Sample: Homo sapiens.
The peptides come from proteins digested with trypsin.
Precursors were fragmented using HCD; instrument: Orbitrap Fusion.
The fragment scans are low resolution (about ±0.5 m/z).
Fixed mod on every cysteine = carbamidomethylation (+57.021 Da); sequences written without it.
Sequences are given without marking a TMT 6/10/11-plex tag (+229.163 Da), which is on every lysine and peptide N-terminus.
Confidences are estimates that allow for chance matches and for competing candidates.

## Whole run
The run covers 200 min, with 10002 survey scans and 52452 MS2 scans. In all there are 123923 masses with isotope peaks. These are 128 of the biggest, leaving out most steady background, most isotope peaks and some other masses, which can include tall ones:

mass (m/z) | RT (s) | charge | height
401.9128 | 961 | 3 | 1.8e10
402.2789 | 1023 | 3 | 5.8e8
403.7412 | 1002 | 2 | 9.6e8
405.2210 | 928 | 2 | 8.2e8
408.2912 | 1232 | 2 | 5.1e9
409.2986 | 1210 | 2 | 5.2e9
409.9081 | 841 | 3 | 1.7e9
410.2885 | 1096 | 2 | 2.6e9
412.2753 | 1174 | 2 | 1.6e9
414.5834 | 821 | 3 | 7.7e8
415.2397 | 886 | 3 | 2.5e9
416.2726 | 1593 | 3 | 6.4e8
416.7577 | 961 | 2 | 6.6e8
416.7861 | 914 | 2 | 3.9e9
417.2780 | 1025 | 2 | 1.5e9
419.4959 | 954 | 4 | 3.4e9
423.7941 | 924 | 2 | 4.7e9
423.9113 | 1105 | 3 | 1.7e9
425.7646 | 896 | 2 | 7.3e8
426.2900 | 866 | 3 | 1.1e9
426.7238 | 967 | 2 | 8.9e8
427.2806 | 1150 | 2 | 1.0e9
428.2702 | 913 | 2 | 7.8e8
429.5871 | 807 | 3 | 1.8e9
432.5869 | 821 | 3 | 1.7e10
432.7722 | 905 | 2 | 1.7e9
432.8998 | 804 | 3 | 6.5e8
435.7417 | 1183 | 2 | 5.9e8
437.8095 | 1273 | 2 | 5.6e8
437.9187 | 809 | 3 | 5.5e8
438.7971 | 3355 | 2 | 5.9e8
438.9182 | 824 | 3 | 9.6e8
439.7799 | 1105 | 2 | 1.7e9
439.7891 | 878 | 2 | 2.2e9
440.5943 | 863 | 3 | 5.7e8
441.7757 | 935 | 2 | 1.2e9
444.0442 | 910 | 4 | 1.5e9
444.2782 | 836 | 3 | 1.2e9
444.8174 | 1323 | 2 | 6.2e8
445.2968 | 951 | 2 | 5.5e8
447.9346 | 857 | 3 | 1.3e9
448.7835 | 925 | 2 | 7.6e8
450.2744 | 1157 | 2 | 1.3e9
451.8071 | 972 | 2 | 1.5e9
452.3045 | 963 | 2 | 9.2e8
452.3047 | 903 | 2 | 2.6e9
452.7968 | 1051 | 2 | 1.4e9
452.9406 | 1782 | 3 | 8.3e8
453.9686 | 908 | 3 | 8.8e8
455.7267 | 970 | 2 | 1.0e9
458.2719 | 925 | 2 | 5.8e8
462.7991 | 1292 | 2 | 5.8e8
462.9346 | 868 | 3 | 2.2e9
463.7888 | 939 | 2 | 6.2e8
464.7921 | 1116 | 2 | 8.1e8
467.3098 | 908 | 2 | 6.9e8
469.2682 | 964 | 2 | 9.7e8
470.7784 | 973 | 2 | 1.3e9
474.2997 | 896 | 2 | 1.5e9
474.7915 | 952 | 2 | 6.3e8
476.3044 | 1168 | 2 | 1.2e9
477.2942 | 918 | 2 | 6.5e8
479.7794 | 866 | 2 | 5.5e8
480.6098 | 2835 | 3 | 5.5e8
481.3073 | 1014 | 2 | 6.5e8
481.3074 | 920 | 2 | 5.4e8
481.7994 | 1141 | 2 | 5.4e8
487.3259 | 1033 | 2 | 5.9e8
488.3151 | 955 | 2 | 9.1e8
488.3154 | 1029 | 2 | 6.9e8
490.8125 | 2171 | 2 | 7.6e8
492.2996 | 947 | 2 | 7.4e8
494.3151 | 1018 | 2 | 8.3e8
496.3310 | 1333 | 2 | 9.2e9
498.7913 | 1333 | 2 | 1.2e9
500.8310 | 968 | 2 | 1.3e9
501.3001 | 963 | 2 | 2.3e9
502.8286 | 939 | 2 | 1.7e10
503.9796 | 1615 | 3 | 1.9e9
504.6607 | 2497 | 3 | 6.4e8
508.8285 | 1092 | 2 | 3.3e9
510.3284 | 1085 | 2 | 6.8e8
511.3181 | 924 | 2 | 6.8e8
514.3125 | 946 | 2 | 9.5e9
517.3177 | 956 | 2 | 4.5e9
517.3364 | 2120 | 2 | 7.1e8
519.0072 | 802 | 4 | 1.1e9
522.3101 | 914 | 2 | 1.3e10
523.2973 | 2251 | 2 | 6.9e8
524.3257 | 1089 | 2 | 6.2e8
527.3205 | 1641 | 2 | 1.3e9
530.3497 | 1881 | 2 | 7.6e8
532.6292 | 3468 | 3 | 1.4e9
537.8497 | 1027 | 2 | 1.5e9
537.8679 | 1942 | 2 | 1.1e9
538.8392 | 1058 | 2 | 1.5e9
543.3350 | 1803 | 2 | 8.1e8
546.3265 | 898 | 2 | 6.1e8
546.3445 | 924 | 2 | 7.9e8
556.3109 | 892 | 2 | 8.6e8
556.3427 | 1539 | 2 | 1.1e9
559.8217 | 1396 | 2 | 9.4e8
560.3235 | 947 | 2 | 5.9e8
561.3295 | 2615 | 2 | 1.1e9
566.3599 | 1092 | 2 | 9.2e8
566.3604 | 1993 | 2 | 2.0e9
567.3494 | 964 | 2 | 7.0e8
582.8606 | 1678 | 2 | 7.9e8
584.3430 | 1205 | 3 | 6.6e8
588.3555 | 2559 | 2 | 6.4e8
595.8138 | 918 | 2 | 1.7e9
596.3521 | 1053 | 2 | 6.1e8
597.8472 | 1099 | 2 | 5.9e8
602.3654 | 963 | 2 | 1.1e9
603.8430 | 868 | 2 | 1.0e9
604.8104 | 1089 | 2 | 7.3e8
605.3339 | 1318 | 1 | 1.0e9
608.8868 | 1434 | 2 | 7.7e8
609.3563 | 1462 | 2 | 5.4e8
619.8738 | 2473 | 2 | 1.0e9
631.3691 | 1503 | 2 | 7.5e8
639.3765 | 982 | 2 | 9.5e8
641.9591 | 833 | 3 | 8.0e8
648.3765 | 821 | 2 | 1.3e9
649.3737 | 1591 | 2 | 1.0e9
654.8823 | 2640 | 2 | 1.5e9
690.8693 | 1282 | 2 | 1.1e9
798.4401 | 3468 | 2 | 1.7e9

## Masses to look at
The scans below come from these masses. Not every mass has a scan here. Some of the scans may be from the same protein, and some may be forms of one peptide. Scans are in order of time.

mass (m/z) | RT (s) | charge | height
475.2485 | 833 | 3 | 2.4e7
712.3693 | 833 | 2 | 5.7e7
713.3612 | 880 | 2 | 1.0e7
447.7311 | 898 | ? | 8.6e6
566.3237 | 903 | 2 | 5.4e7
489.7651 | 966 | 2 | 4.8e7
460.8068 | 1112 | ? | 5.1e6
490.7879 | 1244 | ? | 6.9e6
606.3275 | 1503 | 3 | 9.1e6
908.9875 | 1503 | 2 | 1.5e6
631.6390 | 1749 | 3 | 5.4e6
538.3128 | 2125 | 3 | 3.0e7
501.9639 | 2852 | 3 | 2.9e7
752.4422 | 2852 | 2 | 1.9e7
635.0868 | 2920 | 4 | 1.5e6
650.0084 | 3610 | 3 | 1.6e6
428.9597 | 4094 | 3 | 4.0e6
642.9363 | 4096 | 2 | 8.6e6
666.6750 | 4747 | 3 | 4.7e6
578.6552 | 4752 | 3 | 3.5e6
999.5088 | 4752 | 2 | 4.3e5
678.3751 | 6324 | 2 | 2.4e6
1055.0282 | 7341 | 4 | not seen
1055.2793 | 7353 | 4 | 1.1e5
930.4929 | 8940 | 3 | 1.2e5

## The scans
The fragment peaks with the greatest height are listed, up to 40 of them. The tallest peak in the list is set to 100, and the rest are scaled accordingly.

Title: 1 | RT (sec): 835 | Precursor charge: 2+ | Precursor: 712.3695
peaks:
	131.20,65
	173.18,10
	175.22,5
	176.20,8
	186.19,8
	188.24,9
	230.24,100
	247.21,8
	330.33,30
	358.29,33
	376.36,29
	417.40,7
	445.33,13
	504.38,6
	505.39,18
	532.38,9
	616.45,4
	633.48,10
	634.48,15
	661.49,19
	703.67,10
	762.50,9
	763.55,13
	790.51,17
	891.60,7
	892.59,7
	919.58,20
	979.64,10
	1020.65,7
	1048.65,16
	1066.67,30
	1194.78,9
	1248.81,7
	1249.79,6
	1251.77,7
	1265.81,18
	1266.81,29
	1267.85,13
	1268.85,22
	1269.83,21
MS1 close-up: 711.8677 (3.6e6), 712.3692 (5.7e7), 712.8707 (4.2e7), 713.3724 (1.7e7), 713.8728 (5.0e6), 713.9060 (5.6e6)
Interpretation: QSSEEEEK
Reliability: 0.99
Other possibilities: -
Marked peaks: 330.33 a1; 358.29 b1; 376.36 y1; 417.40 a2; 445.33 b2; 504.38 a3; 505.39 y2; 532.38 b3; 616.45 y3-H2O; 633.48 a4; 634.48 y3; 661.49 b4; 703.67 prec-H2O^2+; 762.50 a5; 763.55 y4; 790.51 b5; 891.60 a6; 892.59 y5; 919.58 b6; 979.64 y6; 1020.65 a7; 1048.65 b7 or y7-H2O; 1066.67 y7

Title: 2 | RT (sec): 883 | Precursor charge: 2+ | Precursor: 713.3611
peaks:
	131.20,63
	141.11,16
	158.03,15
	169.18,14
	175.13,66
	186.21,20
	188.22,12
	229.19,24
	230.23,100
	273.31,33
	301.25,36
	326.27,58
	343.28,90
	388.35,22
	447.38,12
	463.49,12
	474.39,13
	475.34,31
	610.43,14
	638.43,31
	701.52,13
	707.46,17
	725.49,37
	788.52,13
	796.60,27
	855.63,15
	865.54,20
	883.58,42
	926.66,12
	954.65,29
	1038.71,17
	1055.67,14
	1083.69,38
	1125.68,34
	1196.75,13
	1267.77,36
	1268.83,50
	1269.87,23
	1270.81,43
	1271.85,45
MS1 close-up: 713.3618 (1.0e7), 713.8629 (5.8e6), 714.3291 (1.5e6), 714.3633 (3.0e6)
Interpretation: EDSTADDSK
Reliability: 0.55
Other possibilities: -
Marked peaks: 463.49 y2; 474.39 b2; 865.54 y6

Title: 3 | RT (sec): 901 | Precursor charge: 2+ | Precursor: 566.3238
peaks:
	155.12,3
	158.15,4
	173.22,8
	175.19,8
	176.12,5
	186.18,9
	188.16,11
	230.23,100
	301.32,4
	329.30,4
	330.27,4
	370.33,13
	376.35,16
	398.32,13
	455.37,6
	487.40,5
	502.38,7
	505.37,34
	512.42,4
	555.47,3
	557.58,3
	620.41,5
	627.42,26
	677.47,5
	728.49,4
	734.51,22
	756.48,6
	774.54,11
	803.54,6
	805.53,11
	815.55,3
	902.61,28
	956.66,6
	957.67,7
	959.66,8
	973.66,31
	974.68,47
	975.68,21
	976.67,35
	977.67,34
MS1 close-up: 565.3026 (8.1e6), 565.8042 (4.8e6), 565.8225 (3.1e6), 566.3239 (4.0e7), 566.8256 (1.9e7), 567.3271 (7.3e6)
Interpretation: PAGGDEK
Reliability: 0.99
Other possibilities: -
Marked peaks: 370.33 a2; 376.35 y1; 398.32 b2; 455.37 b3; 487.40 y2-H2O; 505.37 y2; 512.42 b4; 557.58 prec-H2O^2+; 620.41 y3; 627.42 b5; 677.47 y4; 728.49 a6; 734.51 y5; 756.48 b6; 805.53 y6

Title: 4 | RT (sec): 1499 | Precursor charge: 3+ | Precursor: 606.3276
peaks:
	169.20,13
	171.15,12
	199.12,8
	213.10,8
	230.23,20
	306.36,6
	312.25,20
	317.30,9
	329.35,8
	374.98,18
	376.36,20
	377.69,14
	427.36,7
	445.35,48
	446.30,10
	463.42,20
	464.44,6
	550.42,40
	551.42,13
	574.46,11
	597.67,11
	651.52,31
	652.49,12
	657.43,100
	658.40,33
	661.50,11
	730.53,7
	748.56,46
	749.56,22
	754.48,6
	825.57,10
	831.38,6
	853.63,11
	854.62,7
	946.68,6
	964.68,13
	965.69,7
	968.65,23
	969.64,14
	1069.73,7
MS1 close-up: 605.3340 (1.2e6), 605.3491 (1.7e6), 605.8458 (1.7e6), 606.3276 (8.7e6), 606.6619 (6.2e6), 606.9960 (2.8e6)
Interpretation: SQPDPVDTPTSSK
Reliability: 0.99
Other possibilities: -
Marked peaks: 317.30 b1; 329.35 b4^2+; 374.98 y5^2+; 376.36 y1; 445.35 b2; 446.30 b2 isotope; 463.42 y2; 464.44 y2 isotope; 550.42 y3; 551.42 y3 isotope; 651.52 y4; 652.49 y4 isotope; 657.43 b4; 658.40 b4 isotope; 730.53 y5-H2O; 748.56 y5; 749.56 y5 isotope; 754.48 b5; 853.63 b6; 854.62 b6 isotope; 946.68 y7-H2O; 964.68 y7; 965.69 y7 isotope; 968.65 b7; 969.64 b7 isotope; 1069.73 b8

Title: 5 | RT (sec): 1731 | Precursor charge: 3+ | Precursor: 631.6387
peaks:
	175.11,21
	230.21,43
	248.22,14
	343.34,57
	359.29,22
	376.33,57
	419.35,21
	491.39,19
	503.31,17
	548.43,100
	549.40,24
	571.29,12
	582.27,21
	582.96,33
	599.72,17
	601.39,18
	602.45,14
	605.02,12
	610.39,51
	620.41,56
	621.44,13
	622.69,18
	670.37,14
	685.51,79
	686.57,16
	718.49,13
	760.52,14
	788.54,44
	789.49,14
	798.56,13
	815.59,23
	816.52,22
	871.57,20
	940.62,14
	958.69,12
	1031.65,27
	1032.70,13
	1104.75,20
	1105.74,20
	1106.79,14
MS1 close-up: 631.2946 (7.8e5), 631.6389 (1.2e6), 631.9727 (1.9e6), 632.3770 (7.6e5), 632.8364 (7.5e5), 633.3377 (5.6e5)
Interpretation: DGW[+31.9898]PAM[+15.9949]CIHGDK
Reliability: 0.85
Other possibilities: -
Marked peaks: 343.34 y4^2+; 359.29 b4^2+ or y1-NH3; 376.33 y1; 491.39 y2; 548.43 y3; 549.40 y3 isotope; 605.02 b8^2+; 620.41 b3; 621.44 b3 isotope; 685.51 y4; 686.57 y4 isotope; 760.52 a5; 788.54 b5; 789.49 b5 isotope; 798.56 y5; 940.62 y6-H2O; 958.69 y6

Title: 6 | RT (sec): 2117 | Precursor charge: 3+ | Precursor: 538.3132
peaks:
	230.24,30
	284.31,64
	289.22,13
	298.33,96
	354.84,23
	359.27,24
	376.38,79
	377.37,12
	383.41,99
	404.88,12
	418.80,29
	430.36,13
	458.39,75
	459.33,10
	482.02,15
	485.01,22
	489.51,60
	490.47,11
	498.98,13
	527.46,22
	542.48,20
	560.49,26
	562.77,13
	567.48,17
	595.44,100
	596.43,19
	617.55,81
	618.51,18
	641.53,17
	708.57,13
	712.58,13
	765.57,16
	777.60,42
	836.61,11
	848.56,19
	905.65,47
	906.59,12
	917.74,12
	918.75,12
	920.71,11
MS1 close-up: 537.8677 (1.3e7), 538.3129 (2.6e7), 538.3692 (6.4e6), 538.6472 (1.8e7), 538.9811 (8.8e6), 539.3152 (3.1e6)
Interpretation: EVHLGACGALK
Reliability: 0.99
Other possibilities: -
Marked peaks: 298.33 b3^2+; 354.84 b4^2+; 359.27 b1; 376.38 y1; 377.37 y1 isotope; 383.41 b5^2+; 418.80 b6^2+; 430.36 a2; 458.39 b2; 459.33 b2 isotope; 489.51 y2; 490.47 y2 isotope; 498.98 b7^2+; 527.46 b8^2+; 542.48 y3-H2O; 560.49 y3; 562.77 b9^2+; 567.48 a3; 595.44 b3; 596.43 b3 isotope; 617.55 y4; 618.51 y4 isotope; 708.57 b4; 765.57 b5; 777.60 y5; 836.61 b6; 848.56 y6; 905.65 y7; 906.59 y7 isotope

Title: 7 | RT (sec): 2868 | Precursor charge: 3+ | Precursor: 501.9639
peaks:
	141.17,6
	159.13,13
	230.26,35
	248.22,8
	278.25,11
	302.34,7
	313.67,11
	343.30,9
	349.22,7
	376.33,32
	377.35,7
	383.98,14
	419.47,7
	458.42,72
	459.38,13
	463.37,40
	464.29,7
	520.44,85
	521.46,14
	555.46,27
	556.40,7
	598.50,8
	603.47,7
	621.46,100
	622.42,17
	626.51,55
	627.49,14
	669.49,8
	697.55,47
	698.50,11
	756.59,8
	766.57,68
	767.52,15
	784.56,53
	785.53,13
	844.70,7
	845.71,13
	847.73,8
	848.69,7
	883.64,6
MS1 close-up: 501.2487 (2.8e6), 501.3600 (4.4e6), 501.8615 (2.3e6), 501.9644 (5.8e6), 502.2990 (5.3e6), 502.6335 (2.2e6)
Interpretation: LDPAASVTGSK
Reliability: 0.99
Other possibilities: -
Marked peaks: 278.25 b3^2+; 343.30 b1; 349.22 b5^2+; 376.33 y1; 377.35 y1 isotope; 383.98 b6-H2O^2+; 458.42 b2; 459.38 b2 isotope; 463.37 y2; 464.29 y2 isotope; 520.44 y3; 555.46 b3; 556.40 b3 isotope; 598.50 a4; 603.47 y4-H2O; 621.46 y4; 622.42 y4 isotope; 626.51 b4; 627.49 b4 isotope; 697.55 b5; 698.50 b5 isotope; 766.57 b6-H2O; 767.52 b6-H2O isotope; 784.56 b6; 785.53 b6 isotope; 883.64 b7

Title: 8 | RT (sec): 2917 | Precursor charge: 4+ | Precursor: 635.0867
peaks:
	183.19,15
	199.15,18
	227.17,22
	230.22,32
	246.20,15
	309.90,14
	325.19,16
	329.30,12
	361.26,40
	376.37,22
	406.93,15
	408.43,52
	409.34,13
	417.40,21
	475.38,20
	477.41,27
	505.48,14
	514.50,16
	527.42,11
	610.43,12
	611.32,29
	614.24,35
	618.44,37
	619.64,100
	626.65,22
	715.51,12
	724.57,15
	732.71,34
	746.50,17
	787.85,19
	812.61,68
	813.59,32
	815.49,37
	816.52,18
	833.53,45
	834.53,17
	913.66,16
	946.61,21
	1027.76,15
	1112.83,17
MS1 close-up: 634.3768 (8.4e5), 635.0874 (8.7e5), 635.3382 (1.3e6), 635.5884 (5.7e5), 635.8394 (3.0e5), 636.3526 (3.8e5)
Interpretation: MPCQSLQPEPINTPTHTK
Reliability: 0.99
Other possibilities: -
Marked peaks: 309.90 b3^2+; 361.26 b1; 376.37 y1; 406.93 y5^2+; 417.40 b5^2+; 477.41 y2; 514.50 y7^2+; 610.43 y9-H2O^2+; 618.44 b3; 619.64 y9^2+; 715.51 y4; 732.71 y11^2+; 746.50 b4; 812.61 y5; 813.59 y5 isotope; 815.49 b5-H2O; 833.53 b5; 834.53 b5 isotope; 913.66 y6; 946.61 b6; 1027.76 y7

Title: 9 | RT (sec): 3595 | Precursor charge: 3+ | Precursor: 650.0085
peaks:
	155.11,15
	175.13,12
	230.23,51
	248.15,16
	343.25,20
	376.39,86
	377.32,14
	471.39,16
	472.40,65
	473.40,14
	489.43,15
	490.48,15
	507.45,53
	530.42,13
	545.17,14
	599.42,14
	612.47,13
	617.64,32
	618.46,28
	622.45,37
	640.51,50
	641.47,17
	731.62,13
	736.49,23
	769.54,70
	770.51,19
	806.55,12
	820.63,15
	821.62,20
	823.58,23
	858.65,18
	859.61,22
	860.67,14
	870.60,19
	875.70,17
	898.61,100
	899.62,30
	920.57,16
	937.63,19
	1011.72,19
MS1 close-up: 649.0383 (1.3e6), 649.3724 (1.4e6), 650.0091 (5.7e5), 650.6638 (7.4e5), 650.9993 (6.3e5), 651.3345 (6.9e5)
Interpretation: IEPAEELNSNDMK
Reliability: 0.99
Other possibilities: -
Marked peaks: 343.25 b1; 376.39 y1; 377.32 y1 isotope; 472.40 b2; 473.40 b2 isotope; 489.43 y2-H2O; 507.45 y2; 612.47 a4; 622.45 y3; 640.51 b4; 641.47 b4 isotope; 736.49 y4; 769.54 b5; 770.51 b5 isotope; 806.55 y5-NH3; 823.58 y5; 898.61 b6; 899.62 b6 isotope; 920.57 y6-NH3; 937.63 y6; 1011.72 b7

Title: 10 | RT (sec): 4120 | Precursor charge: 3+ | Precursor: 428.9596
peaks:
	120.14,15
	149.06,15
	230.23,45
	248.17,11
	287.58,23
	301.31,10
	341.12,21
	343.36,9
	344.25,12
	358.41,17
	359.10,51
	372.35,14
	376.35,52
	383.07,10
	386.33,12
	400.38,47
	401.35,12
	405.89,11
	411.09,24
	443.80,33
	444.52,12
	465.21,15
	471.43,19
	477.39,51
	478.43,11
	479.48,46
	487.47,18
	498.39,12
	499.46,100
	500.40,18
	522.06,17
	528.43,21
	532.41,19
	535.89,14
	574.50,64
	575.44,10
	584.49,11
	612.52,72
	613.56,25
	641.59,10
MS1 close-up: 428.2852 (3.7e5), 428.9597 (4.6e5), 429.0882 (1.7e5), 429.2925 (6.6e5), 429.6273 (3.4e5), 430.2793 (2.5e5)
Interpretation: GLVLVPTK
Reliability: 0.99
Other possibilities: -
Marked peaks: 372.35 a2; 376.35 y1; 400.38 b2; 401.35 b2 isotope; 443.80 y6^2+; 471.43 a3; 477.39 y2; 478.43 y2 isotope; 499.46 b3; 500.40 b3 isotope; 574.50 y3; 575.44 y3 isotope; 612.52 b4; 613.56 b4 isotope

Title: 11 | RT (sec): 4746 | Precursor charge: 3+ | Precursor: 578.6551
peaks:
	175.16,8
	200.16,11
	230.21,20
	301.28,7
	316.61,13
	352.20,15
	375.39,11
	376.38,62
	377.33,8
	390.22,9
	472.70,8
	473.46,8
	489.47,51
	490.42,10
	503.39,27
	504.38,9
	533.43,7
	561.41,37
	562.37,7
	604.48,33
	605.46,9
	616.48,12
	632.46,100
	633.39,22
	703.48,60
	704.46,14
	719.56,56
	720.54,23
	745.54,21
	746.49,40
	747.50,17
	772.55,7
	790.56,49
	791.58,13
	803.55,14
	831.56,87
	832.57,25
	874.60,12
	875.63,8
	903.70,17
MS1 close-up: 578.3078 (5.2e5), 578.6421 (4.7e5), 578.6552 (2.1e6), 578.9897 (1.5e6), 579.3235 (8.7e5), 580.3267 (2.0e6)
Interpretation: AMEAAQLADDLK
Reliability: 0.99
Other possibilities: -
Marked peaks: 301.28 b1; 376.38 y1; 377.33 y1 isotope; 489.47 y2; 490.42 y2 isotope; 533.43 a3; 561.41 b3; 562.37 b3 isotope; 604.48 y3; 605.46 y3 isotope; 632.46 b4; 633.39 b4 isotope; 703.48 b5; 704.46 b5 isotope; 719.56 y4; 720.54 y4 isotope; 772.55 y5-H2O; 790.56 y5; 791.58 y5 isotope; 831.56 b6; 832.57 b6 isotope; 903.70 y6

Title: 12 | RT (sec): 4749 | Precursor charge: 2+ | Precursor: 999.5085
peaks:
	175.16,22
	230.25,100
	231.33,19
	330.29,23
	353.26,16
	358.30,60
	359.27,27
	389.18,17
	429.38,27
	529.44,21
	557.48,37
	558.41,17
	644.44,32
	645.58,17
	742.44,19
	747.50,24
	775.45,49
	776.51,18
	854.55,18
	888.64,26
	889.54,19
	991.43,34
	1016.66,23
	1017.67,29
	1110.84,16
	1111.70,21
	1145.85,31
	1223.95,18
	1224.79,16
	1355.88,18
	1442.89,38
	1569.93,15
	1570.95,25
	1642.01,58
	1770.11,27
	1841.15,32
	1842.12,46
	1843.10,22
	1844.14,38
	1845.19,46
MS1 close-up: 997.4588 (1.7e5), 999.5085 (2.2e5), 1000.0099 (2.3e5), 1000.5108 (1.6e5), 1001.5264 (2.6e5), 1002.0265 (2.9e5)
Interpretation: QAQSMIQQLATYCAR
Reliability: 0.99
Other possibilities: -
Marked peaks: 175.16 y1; 330.29 a1; 358.30 b1; 389.18 y3-NH3; 429.38 b2; 529.44 a3; 557.48 b3; 558.41 b3 isotope; 644.44 b4; 645.58 b4 isotope; 747.50 a5; 775.45 b5; 776.51 b5 isotope; 854.55 y7; 888.64 b6; 889.54 b6 isotope; 991.43 prec-NH3^2+; 1016.66 b7; 1569.93 y13

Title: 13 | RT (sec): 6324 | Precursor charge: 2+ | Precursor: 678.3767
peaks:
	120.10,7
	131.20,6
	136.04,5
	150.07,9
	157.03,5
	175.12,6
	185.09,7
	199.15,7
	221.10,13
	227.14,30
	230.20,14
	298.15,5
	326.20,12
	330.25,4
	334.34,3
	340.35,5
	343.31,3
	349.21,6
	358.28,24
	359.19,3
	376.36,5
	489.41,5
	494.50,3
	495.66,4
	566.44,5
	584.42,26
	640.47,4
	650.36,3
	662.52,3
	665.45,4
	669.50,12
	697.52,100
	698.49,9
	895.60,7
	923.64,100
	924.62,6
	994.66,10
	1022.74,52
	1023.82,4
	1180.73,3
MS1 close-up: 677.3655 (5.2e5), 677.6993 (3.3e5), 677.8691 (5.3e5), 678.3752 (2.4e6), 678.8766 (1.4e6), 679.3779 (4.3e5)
Interpretation: QPELPEVIAM
Reliability: 0.99
Other possibilities: -
Marked peaks: 150.07 y1; 221.10 y2; 330.25 a1; 334.34 y3; 358.28 b1; 359.19 b1 isotope; 566.44 b3-H2O; 584.42 b3; 697.52 b4; 698.49 b4 isotope; 895.60 a6; 923.64 b6; 924.62 b6 isotope; 994.66 a7; 1022.74 b7; 1023.82 b7 isotope

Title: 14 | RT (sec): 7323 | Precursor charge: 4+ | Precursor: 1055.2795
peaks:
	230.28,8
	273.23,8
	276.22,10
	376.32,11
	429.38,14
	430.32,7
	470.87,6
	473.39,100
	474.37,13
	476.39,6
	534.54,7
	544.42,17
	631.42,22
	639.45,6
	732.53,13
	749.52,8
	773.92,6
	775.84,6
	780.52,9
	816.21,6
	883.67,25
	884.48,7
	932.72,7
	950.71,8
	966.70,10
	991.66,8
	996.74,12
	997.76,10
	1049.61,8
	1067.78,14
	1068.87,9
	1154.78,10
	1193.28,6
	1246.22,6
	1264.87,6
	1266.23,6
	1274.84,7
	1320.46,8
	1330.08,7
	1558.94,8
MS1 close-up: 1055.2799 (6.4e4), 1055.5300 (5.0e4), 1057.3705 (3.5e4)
Interpretation: AQPLEDLASFQELSQTPGHTEELAN[+0.9840]GAADSFTSAPK at M+1
Reliability: 0.80
Other possibilities: AQPLEDLASFQELSQ[+0.9840]TPGHTEELANGAADSFTSAPK at M+1 (0.05)
Marked peaks under the best match: 376.32 y1; 429.38 b2; 473.39 y2; 474.37 y2 isotope; 534.54 b8^2+; 544.42 y3; 631.42 y4; 639.45 b4; 732.53 y5; 883.67 b6; 884.48 b6 isotope; 966.70 y7; 996.74 b7; 1049.61 b8-H2O; 1067.78 b8; 1068.87 b8 isotope; 1154.78 b9; 1246.22 b21-H2O^2+; 1264.87 y23-H2O^2+; 1330.08 y24^2+; 1558.94 b12

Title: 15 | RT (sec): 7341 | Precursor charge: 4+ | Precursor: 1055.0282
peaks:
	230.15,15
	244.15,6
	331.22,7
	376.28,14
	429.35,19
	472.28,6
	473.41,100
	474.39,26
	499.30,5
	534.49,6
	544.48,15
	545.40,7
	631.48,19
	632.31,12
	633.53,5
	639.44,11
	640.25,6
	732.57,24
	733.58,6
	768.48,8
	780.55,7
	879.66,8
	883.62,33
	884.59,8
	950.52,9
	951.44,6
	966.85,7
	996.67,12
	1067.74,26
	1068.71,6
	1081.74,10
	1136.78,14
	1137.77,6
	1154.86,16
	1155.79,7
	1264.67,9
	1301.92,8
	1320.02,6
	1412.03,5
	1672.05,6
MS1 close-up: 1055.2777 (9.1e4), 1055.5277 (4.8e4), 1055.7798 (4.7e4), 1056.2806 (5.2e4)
Interpretation: AQPLEDLASFQELSQTPGHTEELAN[+0.9840]GAADSFTSAPK
Reliability: 0.60
Other possibilities: AQPLEDLASFQ[+0.9840]ELSQTPGHTEELANGAADSFTSAPK (0.20); AQPLEDLASFQELSQ[+0.9840]TPGHTEELANGAADSFTSAPK (0.15)
Marked peaks under the best match: 376.28 y1; 429.35 b2; 473.41 y2; 474.39 y2 isotope; 534.49 b8^2+; 544.48 y3; 545.40 y3 isotope; 631.48 y4; 639.44 b4; 640.25 b4 isotope; 732.57 y5; 733.58 y5 isotope; 768.48 b5; 879.66 y6; 883.62 b6; 884.59 b6 isotope; 996.67 b7; 1067.74 b8; 1068.71 b8 isotope; 1081.74 y8; 1136.78 b9-H2O; 1154.86 b9; 1155.79 b9 isotope; 1264.67 y23-H2O^2+; 1301.92 b10; 1320.02 b22^2+; 1412.03 b24^2+; 1672.05 b13

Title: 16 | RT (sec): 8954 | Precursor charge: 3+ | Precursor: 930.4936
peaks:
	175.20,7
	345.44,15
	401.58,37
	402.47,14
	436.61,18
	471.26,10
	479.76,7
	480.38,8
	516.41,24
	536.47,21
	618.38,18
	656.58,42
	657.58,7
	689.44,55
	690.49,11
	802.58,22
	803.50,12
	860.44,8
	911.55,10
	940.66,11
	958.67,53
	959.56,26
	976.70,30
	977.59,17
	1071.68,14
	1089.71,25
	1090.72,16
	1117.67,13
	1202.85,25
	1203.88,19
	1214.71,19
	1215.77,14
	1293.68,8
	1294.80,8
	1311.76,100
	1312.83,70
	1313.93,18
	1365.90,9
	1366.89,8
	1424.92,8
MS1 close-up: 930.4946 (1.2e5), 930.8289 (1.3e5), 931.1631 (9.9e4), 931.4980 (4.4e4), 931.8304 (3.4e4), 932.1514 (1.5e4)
Interpretation: CLDAISSLLYLPPEQQTDDLLR
Reliability: 0.99
Other possibilities: -
Marked peaks: 175.20 y1; 345.44 b4^2+; 401.58 y3; 402.47 y3 isotope; 516.41 y4; 618.38 b3; 656.58 y11^2+; 689.44 b4; 690.49 b4 isotope; 802.58 b5; 803.50 b5 isotope; 860.44 y7; 958.67 b7-H2O; 959.56 b7-H2O isotope; 976.70 b7; 977.59 b7 isotope; 1089.71 b8; 1090.72 b8 isotope; 1117.67 y9; 1202.85 b9; 1203.88 b9 isotope; 1214.71 y10; 1215.77 y10 isotope; 1311.76 y11; 1312.83 y11 isotope; 1365.90 b10; 1366.89 b10 isotope; 1424.92 y12

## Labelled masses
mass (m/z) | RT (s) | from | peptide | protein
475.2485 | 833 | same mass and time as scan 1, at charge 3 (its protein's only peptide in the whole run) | QSSEEEEK | SLC39A7 (rests on one peptide)
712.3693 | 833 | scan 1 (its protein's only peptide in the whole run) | QSSEEEEK | SLC39A7 (rests on one peptide)
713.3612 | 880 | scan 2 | EDSTADDSK (uncertain) | MKI67, if the peptide is right
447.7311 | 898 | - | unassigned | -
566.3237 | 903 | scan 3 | PAGGDEK | MKI67
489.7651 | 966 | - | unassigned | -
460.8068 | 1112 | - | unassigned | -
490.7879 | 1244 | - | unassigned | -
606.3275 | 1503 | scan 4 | SQPDPVDTPTSSK | MKI67
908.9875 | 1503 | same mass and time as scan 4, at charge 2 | SQPDPVDTPTSSK | MKI67
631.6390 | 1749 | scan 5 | DGW[+31.9898]PAM[+15.9949]CIHGDK | DDX17
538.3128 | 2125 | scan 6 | EVHLGACGALK | CTNND1
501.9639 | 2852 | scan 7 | LDPAASVTGSK | MKI67
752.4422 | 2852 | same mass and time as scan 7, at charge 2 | LDPAASVTGSK | MKI67
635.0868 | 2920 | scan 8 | MPCQSLQPEPINTPTHTK | MKI67
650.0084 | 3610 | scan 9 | IEPAEELNSNDMK | MKI67
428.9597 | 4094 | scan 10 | GLVLVPTK | DDX56
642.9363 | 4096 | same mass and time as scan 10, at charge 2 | GLVLVPTK | DDX56
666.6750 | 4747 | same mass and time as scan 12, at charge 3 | QAQSMIQQLATYCAR | DDX56
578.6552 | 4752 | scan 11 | AMEAAQLADDLK | RNF20
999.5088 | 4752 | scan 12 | QAQSMIQQLATYCAR | DDX56
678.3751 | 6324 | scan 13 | QPELPEVIAM | CTNND1
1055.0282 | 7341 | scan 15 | AQPLEDLASFQELSQTPGHTEELAN[+0.9840]GAADSFTSAPK (site uncertain) | MKI67
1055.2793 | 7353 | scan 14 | AQPLEDLASFQELSQTPGHTEELAN[+0.9840]GAADSFTSAPK at M+1 (uncertain) | MKI67
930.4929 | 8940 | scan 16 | CLDAISSLLYLPPEQQTDDLLR | PSMD5

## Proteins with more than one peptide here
- Scans 3, 4, 7, 8, 9, 14 and 15: 6 peptides of Proliferation marker protein Ki-67 (MKI67, P46013). These scans cover residues 1005-1022, 1179-1185, 1442-1452, 1496-1508, 2912-2947 and 3059-3071 of its 3256 residues. Scan 2 may belong here too.
- Scans 6 and 13: 2 peptides of Catenin delta-1 (CTNND1, O60716). These scans cover residues 365-374 and 423-433 of its 968 residues.
- Scans 10 and 12: 2 peptides of Probable ATP-dependent RNA helicase DDX56 (DDX56, Q9NY93). These scans cover residues 85-92 and 97-111 of its 547 residues.